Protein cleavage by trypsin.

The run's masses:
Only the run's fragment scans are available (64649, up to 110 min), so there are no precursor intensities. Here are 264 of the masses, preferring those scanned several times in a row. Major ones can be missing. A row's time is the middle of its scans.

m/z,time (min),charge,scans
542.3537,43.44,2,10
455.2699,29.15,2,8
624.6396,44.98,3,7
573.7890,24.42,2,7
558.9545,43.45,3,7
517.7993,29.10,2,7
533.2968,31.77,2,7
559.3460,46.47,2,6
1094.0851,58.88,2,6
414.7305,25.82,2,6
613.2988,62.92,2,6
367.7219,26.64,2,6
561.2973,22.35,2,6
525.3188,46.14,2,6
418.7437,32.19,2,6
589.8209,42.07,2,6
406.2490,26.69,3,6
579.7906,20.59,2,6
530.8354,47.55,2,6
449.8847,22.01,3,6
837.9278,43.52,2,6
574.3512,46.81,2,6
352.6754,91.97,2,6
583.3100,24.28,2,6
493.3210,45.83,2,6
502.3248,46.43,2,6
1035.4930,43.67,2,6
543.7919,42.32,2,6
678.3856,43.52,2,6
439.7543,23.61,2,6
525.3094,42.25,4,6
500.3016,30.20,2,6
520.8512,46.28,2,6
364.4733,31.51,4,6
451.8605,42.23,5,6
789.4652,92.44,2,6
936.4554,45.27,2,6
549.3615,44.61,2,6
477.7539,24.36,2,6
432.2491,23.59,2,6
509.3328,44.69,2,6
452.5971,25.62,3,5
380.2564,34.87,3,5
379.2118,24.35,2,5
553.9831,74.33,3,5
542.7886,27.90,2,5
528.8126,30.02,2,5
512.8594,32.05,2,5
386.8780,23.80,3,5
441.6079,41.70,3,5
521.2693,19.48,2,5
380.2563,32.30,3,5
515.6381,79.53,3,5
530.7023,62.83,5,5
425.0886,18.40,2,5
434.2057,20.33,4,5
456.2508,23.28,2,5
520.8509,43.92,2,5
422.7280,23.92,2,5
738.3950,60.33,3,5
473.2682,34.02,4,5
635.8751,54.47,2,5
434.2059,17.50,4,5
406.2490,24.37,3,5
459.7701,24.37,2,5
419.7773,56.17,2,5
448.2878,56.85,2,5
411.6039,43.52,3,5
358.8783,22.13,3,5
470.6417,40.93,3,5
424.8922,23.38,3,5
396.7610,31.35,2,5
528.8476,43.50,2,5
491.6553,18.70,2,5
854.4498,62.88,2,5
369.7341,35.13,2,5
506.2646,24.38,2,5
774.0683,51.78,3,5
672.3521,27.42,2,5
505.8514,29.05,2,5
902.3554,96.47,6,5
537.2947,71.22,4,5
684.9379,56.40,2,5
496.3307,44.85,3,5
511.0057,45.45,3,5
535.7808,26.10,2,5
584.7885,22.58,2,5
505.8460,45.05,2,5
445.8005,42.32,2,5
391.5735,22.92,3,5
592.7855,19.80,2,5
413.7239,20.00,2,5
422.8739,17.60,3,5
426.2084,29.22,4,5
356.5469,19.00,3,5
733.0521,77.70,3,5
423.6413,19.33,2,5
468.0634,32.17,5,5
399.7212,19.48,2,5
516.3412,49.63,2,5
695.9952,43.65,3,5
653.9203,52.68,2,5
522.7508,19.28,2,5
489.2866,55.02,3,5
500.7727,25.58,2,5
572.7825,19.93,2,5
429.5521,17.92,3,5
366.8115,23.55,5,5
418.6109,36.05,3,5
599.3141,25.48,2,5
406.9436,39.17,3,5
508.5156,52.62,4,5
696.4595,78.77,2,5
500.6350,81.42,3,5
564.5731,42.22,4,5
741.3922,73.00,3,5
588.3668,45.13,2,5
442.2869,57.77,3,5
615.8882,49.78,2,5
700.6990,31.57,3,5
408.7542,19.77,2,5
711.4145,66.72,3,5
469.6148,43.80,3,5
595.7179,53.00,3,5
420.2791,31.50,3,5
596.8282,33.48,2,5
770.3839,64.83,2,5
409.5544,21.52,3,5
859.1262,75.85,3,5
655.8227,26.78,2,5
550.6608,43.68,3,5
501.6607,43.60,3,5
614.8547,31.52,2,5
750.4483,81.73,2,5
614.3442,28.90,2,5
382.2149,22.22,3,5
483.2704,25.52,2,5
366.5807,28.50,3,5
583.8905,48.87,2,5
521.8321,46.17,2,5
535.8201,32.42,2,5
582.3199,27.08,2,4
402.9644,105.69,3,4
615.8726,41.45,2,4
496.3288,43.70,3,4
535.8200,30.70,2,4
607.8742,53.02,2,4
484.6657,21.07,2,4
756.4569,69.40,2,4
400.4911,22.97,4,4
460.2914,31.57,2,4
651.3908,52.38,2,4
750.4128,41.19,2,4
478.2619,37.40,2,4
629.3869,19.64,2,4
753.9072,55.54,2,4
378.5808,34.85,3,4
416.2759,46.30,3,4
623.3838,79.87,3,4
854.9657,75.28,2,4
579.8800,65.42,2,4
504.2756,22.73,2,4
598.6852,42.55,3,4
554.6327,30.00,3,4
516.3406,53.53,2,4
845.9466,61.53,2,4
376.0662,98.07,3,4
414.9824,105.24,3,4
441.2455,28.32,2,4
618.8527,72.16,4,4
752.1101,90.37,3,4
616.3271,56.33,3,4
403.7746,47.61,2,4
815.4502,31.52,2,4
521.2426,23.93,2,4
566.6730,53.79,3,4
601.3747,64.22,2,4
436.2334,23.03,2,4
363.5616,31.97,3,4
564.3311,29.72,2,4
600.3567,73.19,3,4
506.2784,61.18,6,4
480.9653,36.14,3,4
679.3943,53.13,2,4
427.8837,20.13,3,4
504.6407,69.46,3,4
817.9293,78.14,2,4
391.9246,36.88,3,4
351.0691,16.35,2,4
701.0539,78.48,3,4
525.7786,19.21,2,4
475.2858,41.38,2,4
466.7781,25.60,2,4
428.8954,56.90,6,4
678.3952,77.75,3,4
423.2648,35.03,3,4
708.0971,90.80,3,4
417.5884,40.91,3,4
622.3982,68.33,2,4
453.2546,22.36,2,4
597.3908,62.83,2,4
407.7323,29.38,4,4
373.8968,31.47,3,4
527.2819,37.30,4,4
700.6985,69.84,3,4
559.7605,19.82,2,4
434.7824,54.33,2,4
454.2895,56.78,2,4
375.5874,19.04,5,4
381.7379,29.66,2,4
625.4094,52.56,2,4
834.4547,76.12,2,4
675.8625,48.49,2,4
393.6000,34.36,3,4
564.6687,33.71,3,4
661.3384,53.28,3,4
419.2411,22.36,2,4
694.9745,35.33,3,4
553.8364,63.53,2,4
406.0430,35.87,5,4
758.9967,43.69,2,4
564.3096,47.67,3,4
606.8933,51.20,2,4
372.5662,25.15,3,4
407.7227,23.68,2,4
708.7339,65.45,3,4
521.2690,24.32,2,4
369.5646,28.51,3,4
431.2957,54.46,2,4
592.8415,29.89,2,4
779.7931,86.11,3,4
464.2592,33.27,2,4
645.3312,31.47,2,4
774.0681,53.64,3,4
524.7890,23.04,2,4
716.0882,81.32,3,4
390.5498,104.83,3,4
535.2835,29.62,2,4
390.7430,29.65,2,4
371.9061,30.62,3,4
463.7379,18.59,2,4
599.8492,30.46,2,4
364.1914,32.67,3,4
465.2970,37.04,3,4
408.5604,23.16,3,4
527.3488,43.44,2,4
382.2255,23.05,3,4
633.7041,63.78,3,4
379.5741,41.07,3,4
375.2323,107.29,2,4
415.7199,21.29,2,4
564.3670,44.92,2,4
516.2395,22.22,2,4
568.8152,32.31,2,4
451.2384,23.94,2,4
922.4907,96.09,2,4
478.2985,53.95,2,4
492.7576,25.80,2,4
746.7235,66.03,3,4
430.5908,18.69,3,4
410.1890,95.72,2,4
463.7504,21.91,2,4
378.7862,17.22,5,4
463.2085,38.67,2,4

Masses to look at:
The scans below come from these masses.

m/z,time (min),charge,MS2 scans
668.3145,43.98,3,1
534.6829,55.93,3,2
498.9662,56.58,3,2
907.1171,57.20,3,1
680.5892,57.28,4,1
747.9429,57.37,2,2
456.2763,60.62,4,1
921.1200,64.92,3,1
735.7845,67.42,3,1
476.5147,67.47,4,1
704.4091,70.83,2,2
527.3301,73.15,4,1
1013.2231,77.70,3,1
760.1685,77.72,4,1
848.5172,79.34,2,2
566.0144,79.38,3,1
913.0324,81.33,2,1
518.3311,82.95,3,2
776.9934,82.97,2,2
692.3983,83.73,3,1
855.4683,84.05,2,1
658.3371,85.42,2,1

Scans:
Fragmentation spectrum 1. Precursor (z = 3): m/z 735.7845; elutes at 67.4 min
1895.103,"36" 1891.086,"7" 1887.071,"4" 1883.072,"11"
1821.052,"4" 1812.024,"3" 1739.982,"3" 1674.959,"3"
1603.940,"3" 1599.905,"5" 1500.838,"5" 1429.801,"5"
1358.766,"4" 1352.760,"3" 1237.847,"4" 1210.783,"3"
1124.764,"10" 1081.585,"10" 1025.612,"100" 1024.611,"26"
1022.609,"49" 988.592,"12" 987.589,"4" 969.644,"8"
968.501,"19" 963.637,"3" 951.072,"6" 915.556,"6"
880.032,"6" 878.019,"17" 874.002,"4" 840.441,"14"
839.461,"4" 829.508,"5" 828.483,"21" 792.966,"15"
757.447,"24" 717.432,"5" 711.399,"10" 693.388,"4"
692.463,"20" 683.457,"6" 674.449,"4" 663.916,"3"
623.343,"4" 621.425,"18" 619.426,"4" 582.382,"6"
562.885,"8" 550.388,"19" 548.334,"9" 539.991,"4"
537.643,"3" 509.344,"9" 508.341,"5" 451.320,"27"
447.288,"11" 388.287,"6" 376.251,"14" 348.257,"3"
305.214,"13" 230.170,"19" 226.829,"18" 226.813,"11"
Sequences that fit:
#1 (tmtpro)-AATYEQIK(tmtpro)AAVK(tmtpro) - very strong, 99%
Peak identities: 305.214 tag ion, 348.257 a1, 376.251 b1, 447.288 b2, 451.320 y1, 548.334 b3, 550.388 y2, 562.885 y5 2+, 619.426 y6 2+, 621.425 y3, 674.449 y4-H2O, 683.457 y7 2+, 692.463 y4, 693.388 b4-H2O, 711.399 b4, 757.447 b8 2+, 792.966 b9 2+, 828.483 b10 2+, 829.508 y9 2+, 840.441 b5, 878.019 b11 2+, 880.032 y10 2+, 915.556 y11 2+, 968.501 b6, 1081.585 b7, 1124.764 y5, 1237.847 y6

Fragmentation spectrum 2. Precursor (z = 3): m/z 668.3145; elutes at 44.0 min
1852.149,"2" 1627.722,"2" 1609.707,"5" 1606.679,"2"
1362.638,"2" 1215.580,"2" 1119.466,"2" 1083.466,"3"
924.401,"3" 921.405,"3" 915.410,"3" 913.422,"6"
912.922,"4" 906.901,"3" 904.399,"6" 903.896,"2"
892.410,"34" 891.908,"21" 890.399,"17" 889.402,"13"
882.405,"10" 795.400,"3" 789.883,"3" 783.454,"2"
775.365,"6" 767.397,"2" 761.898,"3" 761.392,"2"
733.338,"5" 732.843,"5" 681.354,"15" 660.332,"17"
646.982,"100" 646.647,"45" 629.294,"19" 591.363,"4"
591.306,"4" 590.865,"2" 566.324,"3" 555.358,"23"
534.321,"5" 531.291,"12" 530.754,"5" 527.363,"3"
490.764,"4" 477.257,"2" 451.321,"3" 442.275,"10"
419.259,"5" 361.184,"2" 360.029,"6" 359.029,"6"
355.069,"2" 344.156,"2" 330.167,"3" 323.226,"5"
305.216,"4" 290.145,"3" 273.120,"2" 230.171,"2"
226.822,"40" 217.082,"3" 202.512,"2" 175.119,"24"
Sequences that fit: unidentified
A peptide near this m/z would explain some peaks: (tmtpro)-NFDNM(ox)REDEGLADR [z=3] - 175.119 y1, 290.145 y2, 361.184 y3, 531.291 y5, 566.324 b2, 660.332 y6, 681.354 b3, 795.400 b4, 904.399 y8

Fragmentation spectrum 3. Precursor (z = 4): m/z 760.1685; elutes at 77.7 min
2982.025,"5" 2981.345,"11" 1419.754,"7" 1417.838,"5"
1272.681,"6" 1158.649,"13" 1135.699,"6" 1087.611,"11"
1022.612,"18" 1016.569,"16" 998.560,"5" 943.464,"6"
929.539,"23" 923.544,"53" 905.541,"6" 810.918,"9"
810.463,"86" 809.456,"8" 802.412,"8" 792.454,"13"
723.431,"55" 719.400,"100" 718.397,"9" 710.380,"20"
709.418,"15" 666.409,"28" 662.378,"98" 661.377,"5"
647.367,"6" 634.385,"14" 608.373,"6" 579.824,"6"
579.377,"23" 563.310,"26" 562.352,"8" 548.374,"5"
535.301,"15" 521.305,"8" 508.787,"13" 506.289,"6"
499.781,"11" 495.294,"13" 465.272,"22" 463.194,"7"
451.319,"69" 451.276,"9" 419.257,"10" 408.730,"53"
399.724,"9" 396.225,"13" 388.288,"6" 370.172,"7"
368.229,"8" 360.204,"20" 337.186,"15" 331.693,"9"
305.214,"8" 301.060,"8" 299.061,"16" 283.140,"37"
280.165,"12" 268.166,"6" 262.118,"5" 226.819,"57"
Sequences that fit:
#1 (tmtpro)-NSGVGPLSAANFNSPGQIVISGSQK(tmtpro) - very strong, 99%
Peak identities: 262.118 internal-NF, 268.166 internal-GPL, 283.140 internal-PGQ, 305.214 tag ion, 370.172 internal-SPGQ, 396.225 internal-PGQI, 419.257 b1, 451.319 y1, 463.194 internal-NFNS, 495.294 internal-PGQIV, 506.289 b2, 562.352 y2-NH3, 563.310 b3, 579.377 y2, 608.373 internal-PGQIVI, 634.385 a4, 662.378 b4, 666.409 y3, 709.418 y11 2+, 719.400 b5, 723.431 y4, 792.454 y5-H2O, 810.463 y5, 905.541 y6-H2O, 923.544 y6, 929.539 b7, 998.560 b8-H2O, 1016.569 b8, 1022.612 y7, 1087.611 b9, 1135.699 y8, 1158.649 b10, 1272.681 b11, 1417.838 y11, 1419.754 b12

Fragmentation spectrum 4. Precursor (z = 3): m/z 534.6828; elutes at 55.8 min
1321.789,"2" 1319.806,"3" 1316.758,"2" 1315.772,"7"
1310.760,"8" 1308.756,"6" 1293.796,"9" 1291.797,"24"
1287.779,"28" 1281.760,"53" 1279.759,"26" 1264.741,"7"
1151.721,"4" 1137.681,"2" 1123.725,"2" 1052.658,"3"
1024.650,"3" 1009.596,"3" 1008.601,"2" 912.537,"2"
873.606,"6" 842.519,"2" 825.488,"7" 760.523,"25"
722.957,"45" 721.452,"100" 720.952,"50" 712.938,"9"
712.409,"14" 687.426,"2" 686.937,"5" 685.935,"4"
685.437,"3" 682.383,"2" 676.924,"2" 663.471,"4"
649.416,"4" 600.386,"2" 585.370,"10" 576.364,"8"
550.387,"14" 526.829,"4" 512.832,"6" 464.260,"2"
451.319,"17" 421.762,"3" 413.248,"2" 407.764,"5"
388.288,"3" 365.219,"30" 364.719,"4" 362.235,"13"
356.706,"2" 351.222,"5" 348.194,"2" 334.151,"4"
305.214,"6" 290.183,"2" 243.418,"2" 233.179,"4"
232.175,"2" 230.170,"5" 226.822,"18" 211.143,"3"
Sequences that fit:
#1 (tmtpro)-GPNRIPIVK(tmtpro) - very strong, 99%
Peak identities: 305.214 tag ion, 356.706 b4-NH3 2+, 362.235 b1, 365.219 b4 2+, 413.248 b5-NH3 2+, 421.762 b5 2+, 451.319 y1, 526.829 b7 2+, 550.387 y2, 576.364 b8 2+, 663.471 y3, 712.409 b4-NH3, 760.523 y4, 825.488 b5-NH3, 842.519 b5, 873.606 y5, 1052.658 b7, 1123.725 a8, 1151.721 b8

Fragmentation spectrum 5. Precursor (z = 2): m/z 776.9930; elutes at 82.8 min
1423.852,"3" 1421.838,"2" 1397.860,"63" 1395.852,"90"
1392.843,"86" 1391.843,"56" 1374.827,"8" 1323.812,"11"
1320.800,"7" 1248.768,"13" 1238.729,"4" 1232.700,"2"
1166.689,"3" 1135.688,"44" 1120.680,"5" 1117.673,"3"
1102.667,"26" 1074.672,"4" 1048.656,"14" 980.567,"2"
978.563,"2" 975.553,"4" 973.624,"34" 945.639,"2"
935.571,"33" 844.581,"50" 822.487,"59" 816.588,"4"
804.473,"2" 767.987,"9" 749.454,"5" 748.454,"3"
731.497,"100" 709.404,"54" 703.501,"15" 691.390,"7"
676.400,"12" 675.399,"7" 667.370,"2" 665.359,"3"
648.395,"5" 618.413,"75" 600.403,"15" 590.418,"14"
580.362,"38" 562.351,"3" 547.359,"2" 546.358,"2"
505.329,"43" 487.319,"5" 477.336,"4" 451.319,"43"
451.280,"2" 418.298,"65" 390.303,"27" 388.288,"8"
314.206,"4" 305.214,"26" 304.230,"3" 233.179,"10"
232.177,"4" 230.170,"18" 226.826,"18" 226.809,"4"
Sequences that fit:
#1 (tmtpro)-LSLIIEEK(tmtpro) - very strong, 99%
Peak identities: 305.214 tag ion, 314.206 internal-SLI, 390.303 a1, 418.298 b1, 451.319 y1, 477.336 a2, 487.319 b2-H2O, 505.329 b2, 562.351 y2-H2O, 580.362 y2, 590.418 a3, 600.403 b3-H2O, 618.413 b3, 691.390 y3-H2O, 703.501 a4, 709.404 y3, 731.497 b4, 767.987 parent-H2O 2+, 804.473 y4-H2O, 816.588 a5, 822.487 y4, 844.581 b5, 935.571 y5, 973.624 b6, 1048.656 y6, 1074.672 a7, 1102.667 b7, 1117.673 y7-H2O, 1135.688 y7

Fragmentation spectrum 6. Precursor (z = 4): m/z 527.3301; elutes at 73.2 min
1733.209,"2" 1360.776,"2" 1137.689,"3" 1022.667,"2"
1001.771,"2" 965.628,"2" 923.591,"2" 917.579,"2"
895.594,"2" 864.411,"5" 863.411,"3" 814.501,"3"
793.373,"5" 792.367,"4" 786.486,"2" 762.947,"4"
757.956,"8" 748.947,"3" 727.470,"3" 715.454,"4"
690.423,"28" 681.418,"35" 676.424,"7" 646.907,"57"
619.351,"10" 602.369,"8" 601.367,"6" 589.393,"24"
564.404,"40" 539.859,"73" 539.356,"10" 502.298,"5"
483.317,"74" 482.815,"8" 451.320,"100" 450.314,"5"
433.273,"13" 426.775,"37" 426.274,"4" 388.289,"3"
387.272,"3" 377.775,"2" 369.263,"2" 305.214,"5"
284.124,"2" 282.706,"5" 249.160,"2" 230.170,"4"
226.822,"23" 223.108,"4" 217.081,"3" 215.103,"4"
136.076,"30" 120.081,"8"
Sequences that fit:
#1 (tmtpro)-K(tmtpro)DLIVDSYIK(tmtpro) - very strong, 99%
Peak identities: 136.076 immonium Y, 215.103 internal-VD, 282.706 y2 2+, 305.214 tag ion, 369.263 b1 2+, 426.775 b2 2+, 451.320 y1, 483.317 b3 2+, 539.859 b4 2+, 564.404 y2, 589.393 b5 2+, 646.907 b6 2+, 681.418 b7-H2O 2+, 690.423 b7 2+, 727.470 y3, 762.947 b8-H2O 2+, 814.501 y4, 965.628 b3
Likely co-fragmented peptide: (tmtpro)-NEDEALVDVLR [z=3] - 387.272 y3, 502.298 y4, 601.367 y5, 792.367 b4, 863.411 b5

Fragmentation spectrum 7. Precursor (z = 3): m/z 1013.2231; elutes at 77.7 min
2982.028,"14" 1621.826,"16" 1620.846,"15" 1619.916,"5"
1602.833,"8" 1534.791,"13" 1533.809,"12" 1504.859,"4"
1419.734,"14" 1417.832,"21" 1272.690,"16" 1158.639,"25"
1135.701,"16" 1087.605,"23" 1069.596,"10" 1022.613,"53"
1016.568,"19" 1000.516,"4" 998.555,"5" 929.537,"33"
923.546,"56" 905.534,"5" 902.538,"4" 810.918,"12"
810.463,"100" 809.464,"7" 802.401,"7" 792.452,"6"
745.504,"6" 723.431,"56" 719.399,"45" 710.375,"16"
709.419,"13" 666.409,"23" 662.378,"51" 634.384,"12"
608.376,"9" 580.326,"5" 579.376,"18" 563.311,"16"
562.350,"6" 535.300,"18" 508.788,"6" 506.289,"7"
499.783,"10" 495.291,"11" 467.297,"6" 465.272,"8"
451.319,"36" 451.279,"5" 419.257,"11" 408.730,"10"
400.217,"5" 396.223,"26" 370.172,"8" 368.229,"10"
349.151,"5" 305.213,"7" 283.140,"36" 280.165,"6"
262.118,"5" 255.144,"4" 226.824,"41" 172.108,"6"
Same neutral mass as scan 3, in a different charge state and at about the same time. Shared peaks include scan 3's y3, y4, y5, y6, y7, y8, y11 and y11 2+.
Sequences that fit:
#1 (tmtpro)-NSGVGPLSAANFNSPGQIVISGSQK(tmtpro) - very strong, 99%
Peak identities: 262.118 internal-NF, 283.140 internal-PGQ, 305.213 tag ion, 349.151 internal-FNS, 370.172 internal-SPGQ, 396.223 internal-PGQI, 419.257 b1, 451.319 y1, 495.291 internal-PGQIV, 506.289 b2, 562.350 y2-NH3, 563.311 b3, 579.376 y2, 608.376 internal-PGQIVI, 634.384 a4, 662.378 b4, 666.409 y3, 709.419 y11 2+, 719.399 b5, 723.431 y4, 792.452 y5-H2O, 810.463 y5, 905.534 y6-H2O, 923.546 y6, 929.537 b7, 998.555 b8-H2O, 1016.568 b8, 1022.613 y7, 1069.596 b9-H2O, 1087.605 b9, 1135.701 y8, 1158.639 b10, 1272.690 b11, 1417.832 y11, 1504.859 y12, 1533.809 b13

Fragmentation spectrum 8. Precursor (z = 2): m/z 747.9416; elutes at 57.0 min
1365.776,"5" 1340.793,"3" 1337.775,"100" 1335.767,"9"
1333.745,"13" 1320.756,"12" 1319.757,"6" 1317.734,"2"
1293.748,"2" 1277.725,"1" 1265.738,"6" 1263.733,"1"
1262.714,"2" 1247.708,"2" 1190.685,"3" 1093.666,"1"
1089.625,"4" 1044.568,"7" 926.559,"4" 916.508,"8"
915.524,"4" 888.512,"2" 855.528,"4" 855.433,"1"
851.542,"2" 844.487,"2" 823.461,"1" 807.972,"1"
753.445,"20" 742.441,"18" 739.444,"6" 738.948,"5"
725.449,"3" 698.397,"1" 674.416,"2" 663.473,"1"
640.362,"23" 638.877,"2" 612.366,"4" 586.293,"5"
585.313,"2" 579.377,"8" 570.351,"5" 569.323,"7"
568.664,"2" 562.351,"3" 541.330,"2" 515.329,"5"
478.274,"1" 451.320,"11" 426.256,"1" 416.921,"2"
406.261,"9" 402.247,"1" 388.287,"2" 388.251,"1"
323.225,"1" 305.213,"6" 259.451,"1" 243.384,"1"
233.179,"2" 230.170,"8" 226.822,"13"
Sequences that fit:
#1 (tmtpro)-TYAIYQK(tmtpro) - very strong, 99%
Peak identities: 305.213 tag ion, 406.261 b1, 451.320 y1, 541.330 a2, 562.351 y2-NH3, 569.323 b2, 579.377 y2, 612.366 a3, 640.362 b3, 725.449 a4, 742.441 y3, 753.445 b4, 855.528 y4, 888.512 a5, 916.508 b5, 926.559 y5, 1044.568 b6, 1089.625 y6

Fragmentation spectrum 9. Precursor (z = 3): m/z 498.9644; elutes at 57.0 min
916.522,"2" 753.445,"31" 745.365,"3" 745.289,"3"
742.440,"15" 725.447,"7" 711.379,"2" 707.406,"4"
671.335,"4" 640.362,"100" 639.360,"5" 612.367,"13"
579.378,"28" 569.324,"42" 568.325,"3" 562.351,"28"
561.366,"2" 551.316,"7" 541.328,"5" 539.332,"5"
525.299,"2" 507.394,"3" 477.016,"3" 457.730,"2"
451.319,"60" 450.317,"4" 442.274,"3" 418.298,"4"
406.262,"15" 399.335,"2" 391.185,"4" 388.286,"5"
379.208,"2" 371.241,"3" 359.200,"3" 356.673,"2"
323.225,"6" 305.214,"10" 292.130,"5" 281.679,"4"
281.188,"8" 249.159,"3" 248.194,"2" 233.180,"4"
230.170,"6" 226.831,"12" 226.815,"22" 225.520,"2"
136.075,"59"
The same neutral mass as scan 8, in a different charge state and at about the same time. The peaks in common include that scan's b1, b2, b3, b4, y1, y2 and y3.
Sequences that fit:
#1 (tmtpro)-TYAIYQK(tmtpro) - very strong, 99%
Peak identities: 136.075 immonium Y, 281.679 y2-NH3 2+, 292.130 internal-YQ, 305.214 tag ion, 406.262 b1, 451.319 y1, 541.328 a2, 551.316 b2-H2O, 561.366 y2-H2O, 562.351 y2-NH3, 569.324 b2, 579.378 y2, 612.367 a3, 640.362 b3, 725.447 a4, 742.440 y3, 753.445 b4

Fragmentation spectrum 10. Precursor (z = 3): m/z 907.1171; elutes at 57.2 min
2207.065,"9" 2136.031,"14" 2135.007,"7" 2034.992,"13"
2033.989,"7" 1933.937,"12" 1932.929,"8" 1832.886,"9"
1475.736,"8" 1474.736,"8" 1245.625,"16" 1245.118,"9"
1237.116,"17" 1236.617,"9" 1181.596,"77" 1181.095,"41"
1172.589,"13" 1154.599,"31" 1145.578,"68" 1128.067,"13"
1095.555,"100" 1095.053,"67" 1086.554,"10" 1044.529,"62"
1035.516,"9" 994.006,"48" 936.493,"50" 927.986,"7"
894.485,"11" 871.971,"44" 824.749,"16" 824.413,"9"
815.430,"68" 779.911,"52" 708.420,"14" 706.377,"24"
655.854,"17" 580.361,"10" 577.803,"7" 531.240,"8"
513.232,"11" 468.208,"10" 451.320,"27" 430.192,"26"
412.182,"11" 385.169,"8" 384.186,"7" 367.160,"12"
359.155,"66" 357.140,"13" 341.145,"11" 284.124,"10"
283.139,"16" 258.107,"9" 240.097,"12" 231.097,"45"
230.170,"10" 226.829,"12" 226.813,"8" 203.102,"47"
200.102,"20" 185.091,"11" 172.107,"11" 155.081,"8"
Sequences that fit:
#1 TEQATTTDELAFTRPYGEQEK(tmtpro) - very strong, 99%
Peak identities: 172.107 internal-QA-CO, 200.102 internal-QA, 203.102 a2, 231.097 b2, 240.097 internal-EQ-H2O, 258.107 internal-EQ, 341.145 b3-H2O, 359.155 b3, 412.182 b4-H2O, 430.192 b4, 451.320 y1, 513.232 b5-H2O, 531.240 b5, 577.803 y7 2+, 580.361 y2, 655.854 y8 2+, 706.377 y9 2+, 708.420 y3, 779.911 y10 2+, 815.430 y11 2+, 871.971 y12 2+, 894.485 y5, 927.986 y13-NH3 2+, 936.493 y13 2+, 994.006 y14 2+, 1035.516 y15-H2O 2+, 1044.529 y15 2+, 1095.053 y16 2+, 1095.555 y16 2+ 13C, 1145.578 y17 2+, 1154.599 y7, 1172.589 y18-NH3 2+, 1181.095 y18 2+, 1181.596 y18 2+ 13C, 1236.617 y19-NH3 2+, 1237.116 y19-NH3 2+ 13C, 1245.118 y19 2+, 1245.625 y19 2+ 13C

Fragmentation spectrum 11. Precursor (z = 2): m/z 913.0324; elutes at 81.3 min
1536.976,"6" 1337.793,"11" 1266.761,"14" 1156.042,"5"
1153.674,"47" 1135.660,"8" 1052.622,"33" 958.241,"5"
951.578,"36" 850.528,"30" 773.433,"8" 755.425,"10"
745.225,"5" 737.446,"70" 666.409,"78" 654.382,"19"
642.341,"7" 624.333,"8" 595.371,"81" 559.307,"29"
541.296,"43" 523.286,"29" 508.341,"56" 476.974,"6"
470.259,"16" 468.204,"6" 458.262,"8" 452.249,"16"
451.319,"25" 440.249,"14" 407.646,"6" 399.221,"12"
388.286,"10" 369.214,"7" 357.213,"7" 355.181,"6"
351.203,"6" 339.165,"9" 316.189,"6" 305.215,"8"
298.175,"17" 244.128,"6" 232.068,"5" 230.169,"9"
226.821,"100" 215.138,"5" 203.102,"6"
Sequences that fit:
#1 TTLTAAITTTLAASGK(tmtpro) - very strong, 99%
Peak identities: 203.102 b2, 215.138 internal-TL, 244.128 internal-TAA, 298.175 b3-H2O, 305.215 tag ion, 316.189 b3, 357.213 internal-LTAA, 399.221 b4-H2O, 451.319 y1, 470.259 b5-H2O, 508.341 y2, 541.296 b6-H2O, 559.307 b6, 595.371 y3, 654.382 b7-H2O, 666.409 y4, 737.446 y5, 755.425 b8-H2O, 773.433 b8, 850.528 y6, 951.578 y7, 1052.622 y8, 1135.660 y9-H2O, 1153.674 y9, 1266.761 y10, 1337.793 y11

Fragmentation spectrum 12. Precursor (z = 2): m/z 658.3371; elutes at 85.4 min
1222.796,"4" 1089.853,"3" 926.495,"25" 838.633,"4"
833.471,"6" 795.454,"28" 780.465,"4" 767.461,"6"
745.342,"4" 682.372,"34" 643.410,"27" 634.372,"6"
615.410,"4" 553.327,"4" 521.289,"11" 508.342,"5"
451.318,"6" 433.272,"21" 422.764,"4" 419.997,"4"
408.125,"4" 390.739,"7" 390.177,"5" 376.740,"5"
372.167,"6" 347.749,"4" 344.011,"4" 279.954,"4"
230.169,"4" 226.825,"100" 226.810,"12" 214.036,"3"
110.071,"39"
Sequences that fit:
#1 (tmtpro)-FTELMHSF - weak, 40%
Peak identities: 110.071 immonium H, 372.167 y3-H2O, 390.177 y3, 553.327 b2, 682.372 b3, 767.461 a4, 795.454 b4, 926.495 b5

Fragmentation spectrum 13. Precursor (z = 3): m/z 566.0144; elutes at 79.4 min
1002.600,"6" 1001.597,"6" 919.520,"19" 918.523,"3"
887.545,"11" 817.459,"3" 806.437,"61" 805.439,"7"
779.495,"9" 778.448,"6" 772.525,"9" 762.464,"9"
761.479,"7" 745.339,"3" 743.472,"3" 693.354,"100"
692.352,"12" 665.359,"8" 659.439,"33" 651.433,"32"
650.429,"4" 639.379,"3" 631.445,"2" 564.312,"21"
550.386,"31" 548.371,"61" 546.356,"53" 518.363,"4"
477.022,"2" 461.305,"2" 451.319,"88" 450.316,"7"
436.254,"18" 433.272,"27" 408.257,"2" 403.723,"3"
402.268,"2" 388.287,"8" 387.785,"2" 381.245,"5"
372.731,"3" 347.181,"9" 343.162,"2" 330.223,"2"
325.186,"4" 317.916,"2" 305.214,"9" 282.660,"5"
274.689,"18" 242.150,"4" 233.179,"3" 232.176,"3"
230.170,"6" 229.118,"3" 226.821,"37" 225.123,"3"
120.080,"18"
Sequences that fit:
#1 (tmtpro)-QLIIDNFPK(tmtpro) - very strong, 99%
Peak identities: 120.080 immonium F, 274.689 y2 2+, 305.214 tag ion, 343.162 internal-IDN, 433.272 b1, 451.319 y1, 518.363 a2, 546.356 b2, 548.371 y2, 631.445 a3, 659.439 b3, 772.525 b4, 887.545 b5, 1001.597 b6, 1002.600 b6 13C
Likely co-fragmented peptide: (tmtpro)-MQEILQTVK(tmtpro) [z=3] - 550.386 y2, 564.312 b2, 651.433 y3, 693.354 b3, 779.495 y4, 806.437 b4, 919.520 b5

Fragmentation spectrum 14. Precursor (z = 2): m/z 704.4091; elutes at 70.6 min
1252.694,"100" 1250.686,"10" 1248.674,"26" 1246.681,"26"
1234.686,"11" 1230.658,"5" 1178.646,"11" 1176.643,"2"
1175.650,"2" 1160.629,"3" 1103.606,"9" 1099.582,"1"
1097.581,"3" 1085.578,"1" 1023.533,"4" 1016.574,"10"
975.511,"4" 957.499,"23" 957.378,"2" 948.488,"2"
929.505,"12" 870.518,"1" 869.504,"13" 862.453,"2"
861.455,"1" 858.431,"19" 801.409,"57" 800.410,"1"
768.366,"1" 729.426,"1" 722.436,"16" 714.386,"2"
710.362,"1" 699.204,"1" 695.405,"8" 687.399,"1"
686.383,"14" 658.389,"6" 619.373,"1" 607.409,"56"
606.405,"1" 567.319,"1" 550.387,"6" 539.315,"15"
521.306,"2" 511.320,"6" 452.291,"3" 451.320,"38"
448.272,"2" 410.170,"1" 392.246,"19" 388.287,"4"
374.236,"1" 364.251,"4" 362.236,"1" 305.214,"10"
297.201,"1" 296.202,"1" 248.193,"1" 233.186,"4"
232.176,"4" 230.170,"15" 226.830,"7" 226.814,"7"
Sequences that fit:
#1 (tmtpro)-SFFDGVK(tmtpro) - very strong, 99%
Peak identities: 305.214 tag ion, 364.251 a1, 392.246 b1, 410.170 internal-FFD, 451.320 y1, 511.320 a2, 521.306 b2-H2O, 539.315 b2, 550.387 y2, 607.409 y3, 658.389 a3, 686.383 b3, 695.405 parent-H2O 2+, 722.436 y4, 801.409 b4, 858.431 b5, 869.504 y5, 929.505 a6, 957.499 b6, 1016.574 y6

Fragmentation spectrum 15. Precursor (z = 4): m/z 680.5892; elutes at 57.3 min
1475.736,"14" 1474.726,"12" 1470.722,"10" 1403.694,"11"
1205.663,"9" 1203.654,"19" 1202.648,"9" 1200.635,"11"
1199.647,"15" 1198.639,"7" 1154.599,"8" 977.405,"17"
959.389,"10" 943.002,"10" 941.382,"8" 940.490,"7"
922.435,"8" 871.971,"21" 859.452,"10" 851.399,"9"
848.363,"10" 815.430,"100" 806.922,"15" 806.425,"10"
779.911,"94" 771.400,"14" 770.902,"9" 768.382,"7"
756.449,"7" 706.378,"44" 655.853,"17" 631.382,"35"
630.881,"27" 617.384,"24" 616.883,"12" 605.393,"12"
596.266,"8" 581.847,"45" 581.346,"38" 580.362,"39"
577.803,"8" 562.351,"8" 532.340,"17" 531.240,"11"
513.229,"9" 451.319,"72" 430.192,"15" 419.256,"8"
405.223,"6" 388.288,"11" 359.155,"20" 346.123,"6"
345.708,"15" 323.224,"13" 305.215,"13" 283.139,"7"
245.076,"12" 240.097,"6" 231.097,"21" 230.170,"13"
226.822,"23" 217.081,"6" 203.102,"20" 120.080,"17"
Same neutral mass as scan 10, at another charge and at about the same time. The peaks in common include scan 10's y2, y7, y7 2+, y8 2+, y9 2+, y10 2+, y11 2+ and y12 2+.
Sequences that fit:
#1 TEQATTTDELAFTRPYGEQEK(tmtpro) - very strong, 99%
Peak identities: 120.080 immonium F, 203.102 a2, 217.081 internal-TD, 231.097 b2, 245.076 internal-DE, 305.215 tag ion, 345.708 y3-H2O 2+, 346.123 internal-TDE, 359.155 b3, 405.223 internal-FTR, 430.192 b4, 451.319 y1, 513.229 b5-H2O, 531.240 b5, 562.351 y2-H2O, 577.803 y7 2+, 580.362 y2, 655.853 y8 2+, 706.378 y9 2+, 770.902 y10-H2O 2+, 771.400 y10-NH3 2+, 779.911 y10 2+, 806.425 y11-H2O 2+, 806.922 y11-NH3 2+, 815.430 y11 2+, 848.363 b8, 871.971 y12 2+, 959.389 b9-H2O, 977.405 b9, 1154.599 y7

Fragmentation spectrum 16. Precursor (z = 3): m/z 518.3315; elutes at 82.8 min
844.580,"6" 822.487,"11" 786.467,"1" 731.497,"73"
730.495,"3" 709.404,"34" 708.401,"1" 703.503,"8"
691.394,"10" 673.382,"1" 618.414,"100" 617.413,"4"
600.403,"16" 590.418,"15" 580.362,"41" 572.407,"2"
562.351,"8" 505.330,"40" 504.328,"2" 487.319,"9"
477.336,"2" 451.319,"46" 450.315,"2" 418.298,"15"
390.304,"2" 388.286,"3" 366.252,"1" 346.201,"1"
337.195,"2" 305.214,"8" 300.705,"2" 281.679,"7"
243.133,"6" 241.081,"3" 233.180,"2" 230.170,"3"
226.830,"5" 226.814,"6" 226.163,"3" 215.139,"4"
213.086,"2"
The same neutral mass as scan 5, in a different charge state and at about the same time. Shared peaks include that scan's b2, b3, b4, b5, y1, y2, y3 and y4.
Sequences that fit:
#1 (tmtpro)-LSLIIEEK(tmtpro) - very strong, 99%
Peak identities: 215.139 internal-IE-CO, 226.163 y1 2+, 243.133 internal-IE, 281.679 y2-H2O 2+, 305.214 tag ion, 346.201 y3-H2O 2+, 390.304 a1, 418.298 b1, 451.319 y1, 477.336 a2, 487.319 b2-H2O, 505.330 b2, 562.351 y2-H2O, 580.362 y2, 590.418 a3, 600.403 b3-H2O, 618.414 b3, 691.394 y3-H2O, 703.503 a4, 709.404 y3, 731.497 b4, 822.487 y4, 844.580 b5

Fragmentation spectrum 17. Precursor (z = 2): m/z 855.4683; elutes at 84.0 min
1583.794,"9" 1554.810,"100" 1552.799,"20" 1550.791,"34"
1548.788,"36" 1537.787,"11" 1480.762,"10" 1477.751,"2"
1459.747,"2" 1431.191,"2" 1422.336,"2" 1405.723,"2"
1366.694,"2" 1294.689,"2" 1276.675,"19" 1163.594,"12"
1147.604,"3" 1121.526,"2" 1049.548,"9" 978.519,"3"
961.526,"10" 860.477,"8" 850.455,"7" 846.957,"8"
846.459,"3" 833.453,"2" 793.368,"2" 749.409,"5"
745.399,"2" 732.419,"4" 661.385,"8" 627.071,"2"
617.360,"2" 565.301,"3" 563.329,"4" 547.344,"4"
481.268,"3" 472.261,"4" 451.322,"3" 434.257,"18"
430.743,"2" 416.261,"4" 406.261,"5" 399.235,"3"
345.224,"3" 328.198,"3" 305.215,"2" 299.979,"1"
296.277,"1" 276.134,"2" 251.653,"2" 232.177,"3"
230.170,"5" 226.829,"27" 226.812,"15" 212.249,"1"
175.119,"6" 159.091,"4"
Sequences that fit:
#1 (tmtpro)-ELNAQTWFAGLR - very strong, 99%
Peak identities: 159.091 immonium W, 175.119 y1, 276.134 internal-FAG, 305.215 tag ion, 328.198 y3-NH3, 345.224 y3, 399.235 y4-NH3, 406.261 a1, 416.261 y4, 434.257 b1, 547.344 b2, 563.329 y5, 661.385 b3, 732.419 b4, 749.409 y6, 846.459 parent-H2O 2+, 846.957 parent-NH3 2+, 850.455 y7, 860.477 b5, 961.526 b6, 978.519 y8, 1049.548 y9, 1147.604 b7, 1163.594 y10, 1276.675 y11

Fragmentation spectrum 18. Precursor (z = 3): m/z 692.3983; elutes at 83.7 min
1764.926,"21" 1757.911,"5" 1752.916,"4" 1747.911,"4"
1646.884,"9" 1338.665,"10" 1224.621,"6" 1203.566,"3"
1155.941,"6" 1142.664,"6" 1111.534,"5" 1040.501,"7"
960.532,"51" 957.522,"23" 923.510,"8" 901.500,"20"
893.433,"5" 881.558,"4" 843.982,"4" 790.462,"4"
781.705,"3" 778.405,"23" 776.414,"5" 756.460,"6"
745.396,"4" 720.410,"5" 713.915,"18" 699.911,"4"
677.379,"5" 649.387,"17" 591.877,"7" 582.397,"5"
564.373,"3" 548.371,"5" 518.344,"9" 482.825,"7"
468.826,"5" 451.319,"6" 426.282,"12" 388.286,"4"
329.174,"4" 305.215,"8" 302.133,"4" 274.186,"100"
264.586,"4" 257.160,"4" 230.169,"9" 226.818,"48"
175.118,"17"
Sequences that fit:
#1 (tmtpro)-K(tmtpro)NLAFDELFDVR - very strong, 99%
Peak identities: 175.118 y1, 257.160 y2-NH3, 274.186 y2, 305.215 tag ion, 426.282 b2 2+, 482.825 b3 2+, 518.344 b4 2+, 591.877 b5 2+, 649.387 b6 2+, 713.915 b7 2+, 778.405 y6, 843.982 b9 2+, 893.433 y7, 901.500 b10 2+, 1040.501 y8, 1111.534 y9, 1224.621 y10, 1338.665 y11

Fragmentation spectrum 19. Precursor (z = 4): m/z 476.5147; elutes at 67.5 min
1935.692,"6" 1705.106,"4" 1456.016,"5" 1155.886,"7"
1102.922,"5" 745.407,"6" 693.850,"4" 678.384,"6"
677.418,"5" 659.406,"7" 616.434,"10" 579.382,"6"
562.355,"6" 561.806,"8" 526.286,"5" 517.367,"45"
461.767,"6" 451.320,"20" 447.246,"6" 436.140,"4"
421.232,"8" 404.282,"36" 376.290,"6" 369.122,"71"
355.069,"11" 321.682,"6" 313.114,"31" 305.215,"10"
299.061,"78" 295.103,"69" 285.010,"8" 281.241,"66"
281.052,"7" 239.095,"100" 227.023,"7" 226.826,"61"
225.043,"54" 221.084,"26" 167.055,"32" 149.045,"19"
Sequences that fit: unidentified

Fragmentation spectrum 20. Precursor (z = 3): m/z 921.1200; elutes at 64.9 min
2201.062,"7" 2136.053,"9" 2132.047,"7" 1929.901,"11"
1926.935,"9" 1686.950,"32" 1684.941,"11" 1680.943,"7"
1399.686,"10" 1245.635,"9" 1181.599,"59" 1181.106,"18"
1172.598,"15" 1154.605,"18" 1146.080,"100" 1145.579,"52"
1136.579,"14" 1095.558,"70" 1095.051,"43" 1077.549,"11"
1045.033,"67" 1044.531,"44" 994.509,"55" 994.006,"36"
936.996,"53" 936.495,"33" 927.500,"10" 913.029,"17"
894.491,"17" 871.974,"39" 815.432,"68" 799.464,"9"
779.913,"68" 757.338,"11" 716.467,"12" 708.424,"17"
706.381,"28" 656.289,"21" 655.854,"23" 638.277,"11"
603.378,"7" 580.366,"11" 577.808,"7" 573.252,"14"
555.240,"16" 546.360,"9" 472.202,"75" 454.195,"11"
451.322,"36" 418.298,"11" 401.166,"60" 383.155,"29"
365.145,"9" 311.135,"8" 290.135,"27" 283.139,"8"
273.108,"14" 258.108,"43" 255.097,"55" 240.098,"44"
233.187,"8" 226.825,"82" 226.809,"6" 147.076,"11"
Against scan 10, this peptide measures about 42.01 Da heavier. Recurring here: that scan's y11 2+, y12 2+, y13 2+, y14 2+, y15 2+, y16 2+, y17 2+ and y18 2+. Shifted by that mass: that scan's b2 to 273.108, b3 to 401.166, b4 to 472.202, b5 to 573.252.
Sequences that fit:
#1 (ac)-TEQATTTDELAFTRPYGEQEK(tmtpro) - very strong, 99%
Peak identities: 240.098 internal-EQ-H2O, 255.097 b2-H2O, 258.108 internal-EQ, 273.108 b2, 383.155 b3-H2O, 401.166 b3, 451.322 y1, 454.195 b4-H2O, 472.202 b4, 555.240 b5-H2O, 573.252 b5, 577.808 y7 2+, 580.366 y2, 655.854 y8 2+, 656.289 b6-H2O, 706.381 y9 2+, 708.424 y3, 757.338 b7-H2O, 779.913 y10 2+, 815.432 y11 2+, 871.974 y12 2+, 894.491 y5, 927.500 y13-H2O 2+, 936.495 y13 2+, 936.996 y13 2+ 13C, 994.006 y14 2+, 994.509 y14 2+ 13C, 1044.531 y15 2+, 1045.033 y15 2+ 13C, 1095.051 y16 2+, 1095.558 y16 2+ 13C, 1136.579 y7-H2O, 1145.579 y17 2+, 1146.080 y17 2+ 13C, 1154.605 y7, 1172.598 y18-NH3 2+, 1181.106 y18 2+

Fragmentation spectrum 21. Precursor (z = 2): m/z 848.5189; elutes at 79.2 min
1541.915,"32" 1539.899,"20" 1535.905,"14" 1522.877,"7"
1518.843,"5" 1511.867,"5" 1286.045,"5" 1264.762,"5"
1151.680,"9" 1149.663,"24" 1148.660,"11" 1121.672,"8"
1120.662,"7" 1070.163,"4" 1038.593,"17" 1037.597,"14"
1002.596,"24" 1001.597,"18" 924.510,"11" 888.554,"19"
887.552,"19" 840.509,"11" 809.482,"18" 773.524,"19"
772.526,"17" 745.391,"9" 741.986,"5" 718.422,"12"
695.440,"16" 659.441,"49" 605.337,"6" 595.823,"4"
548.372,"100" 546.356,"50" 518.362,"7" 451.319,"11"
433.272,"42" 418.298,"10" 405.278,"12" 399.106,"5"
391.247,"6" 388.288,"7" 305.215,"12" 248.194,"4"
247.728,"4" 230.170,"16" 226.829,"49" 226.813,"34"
The same neutral mass as scan 13, at another charge and at about the same time. Shared peaks include scan 13's b1, b2, b3, b4, b5, b6, y1 and y2.
Sequences that fit:
#1 (tmtpro)-QLIIDNFPK(tmtpro) - very strong, 99%
Peak identities: 305.215 tag ion, 405.278 a1, 433.272 b1, 451.319 y1, 518.362 a2, 546.356 b2, 548.372 y2, 659.441 b3, 695.440 y3, 772.526 b4, 809.482 y4, 887.552 b5, 888.554 b5 13C, 924.510 y5, 1001.597 b6, 1037.597 y6, 1038.593 y6 13C, 1120.662 a7, 1121.672 a7 13C, 1148.660 b7

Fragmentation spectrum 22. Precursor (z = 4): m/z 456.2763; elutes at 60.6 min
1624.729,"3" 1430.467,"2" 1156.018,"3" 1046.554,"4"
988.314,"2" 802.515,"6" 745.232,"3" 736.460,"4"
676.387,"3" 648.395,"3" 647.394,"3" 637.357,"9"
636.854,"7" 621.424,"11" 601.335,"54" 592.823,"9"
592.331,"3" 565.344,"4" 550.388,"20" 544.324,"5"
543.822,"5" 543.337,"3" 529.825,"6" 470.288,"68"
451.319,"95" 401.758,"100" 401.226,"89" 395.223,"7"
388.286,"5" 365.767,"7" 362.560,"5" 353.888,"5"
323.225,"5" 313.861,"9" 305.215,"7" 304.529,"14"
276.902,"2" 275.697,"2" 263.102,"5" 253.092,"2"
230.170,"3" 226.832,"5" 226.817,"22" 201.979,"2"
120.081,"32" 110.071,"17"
Sequences that fit:
#1 (tmtpro)-RILDHFDAVK(tmtpro) - very strong, 99%
Peak identities: 110.071 immonium H, 120.081 immonium F, 253.092 internal-DH, 263.102 internal-FD, 275.697 y2 2+, 305.215 tag ion, 313.861 b5 3+, 401.226 b7 3+, 401.758 b4 2+, 451.319 y1, 470.288 b5 2+, 543.822 b6 2+, 544.324 b6 2+ 13C, 550.388 y2, 592.331 b7-H2O 2+, 592.823 b7-NH3 2+, 601.335 b7 2+, 621.424 y3, 636.854 b8 2+, 637.357 b8 2+ 13C, 802.515 b4

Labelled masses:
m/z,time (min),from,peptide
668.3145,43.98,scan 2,no label
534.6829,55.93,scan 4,(tmtpro)-GPNRIPIVK(tmtpro)
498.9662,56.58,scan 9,(tmtpro)-TYAIYQK(tmtpro)
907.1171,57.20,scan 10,TEQATTTDELAFTRPYGEQEK(tmtpro)
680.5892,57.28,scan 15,TEQATTTDELAFTRPYGEQEK(tmtpro)
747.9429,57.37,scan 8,(tmtpro)-TYAIYQK(tmtpro)
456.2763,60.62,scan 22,(tmtpro)-RILDHFDAVK(tmtpro)
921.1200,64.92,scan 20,(ac)-TEQATTTDELAFTRPYGEQEK(tmtpro)
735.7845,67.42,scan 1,(tmtpro)-AATYEQIK(tmtpro)AAVK(tmtpro)
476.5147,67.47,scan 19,no label
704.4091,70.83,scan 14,(tmtpro)-SFFDGVK(tmtpro)
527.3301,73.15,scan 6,(tmtpro)-K(tmtpro)DLIVDSYIK(tmtpro)
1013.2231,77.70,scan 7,(tmtpro)-NSGVGPLSAANFNSPGQIVISGSQK(tmtpro)
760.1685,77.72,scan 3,(tmtpro)-NSGVGPLSAANFNSPGQIVISGSQK(tmtpro)
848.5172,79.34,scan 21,(tmtpro)-QLIIDNFPK(tmtpro)
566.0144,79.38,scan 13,(tmtpro)-QLIIDNFPK(tmtpro)
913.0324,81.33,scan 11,TTLTAAITTTLAASGK(tmtpro)
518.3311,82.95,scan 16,(tmtpro)-LSLIIEEK(tmtpro)
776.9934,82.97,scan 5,(tmtpro)-LSLIIEEK(tmtpro)
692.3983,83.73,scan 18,(tmtpro)-K(tmtpro)NLAFDELFDVR
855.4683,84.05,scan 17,(tmtpro)-ELNAQTWFAGLR
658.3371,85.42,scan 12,(tmtpro)-FTELMHSF (only a guess)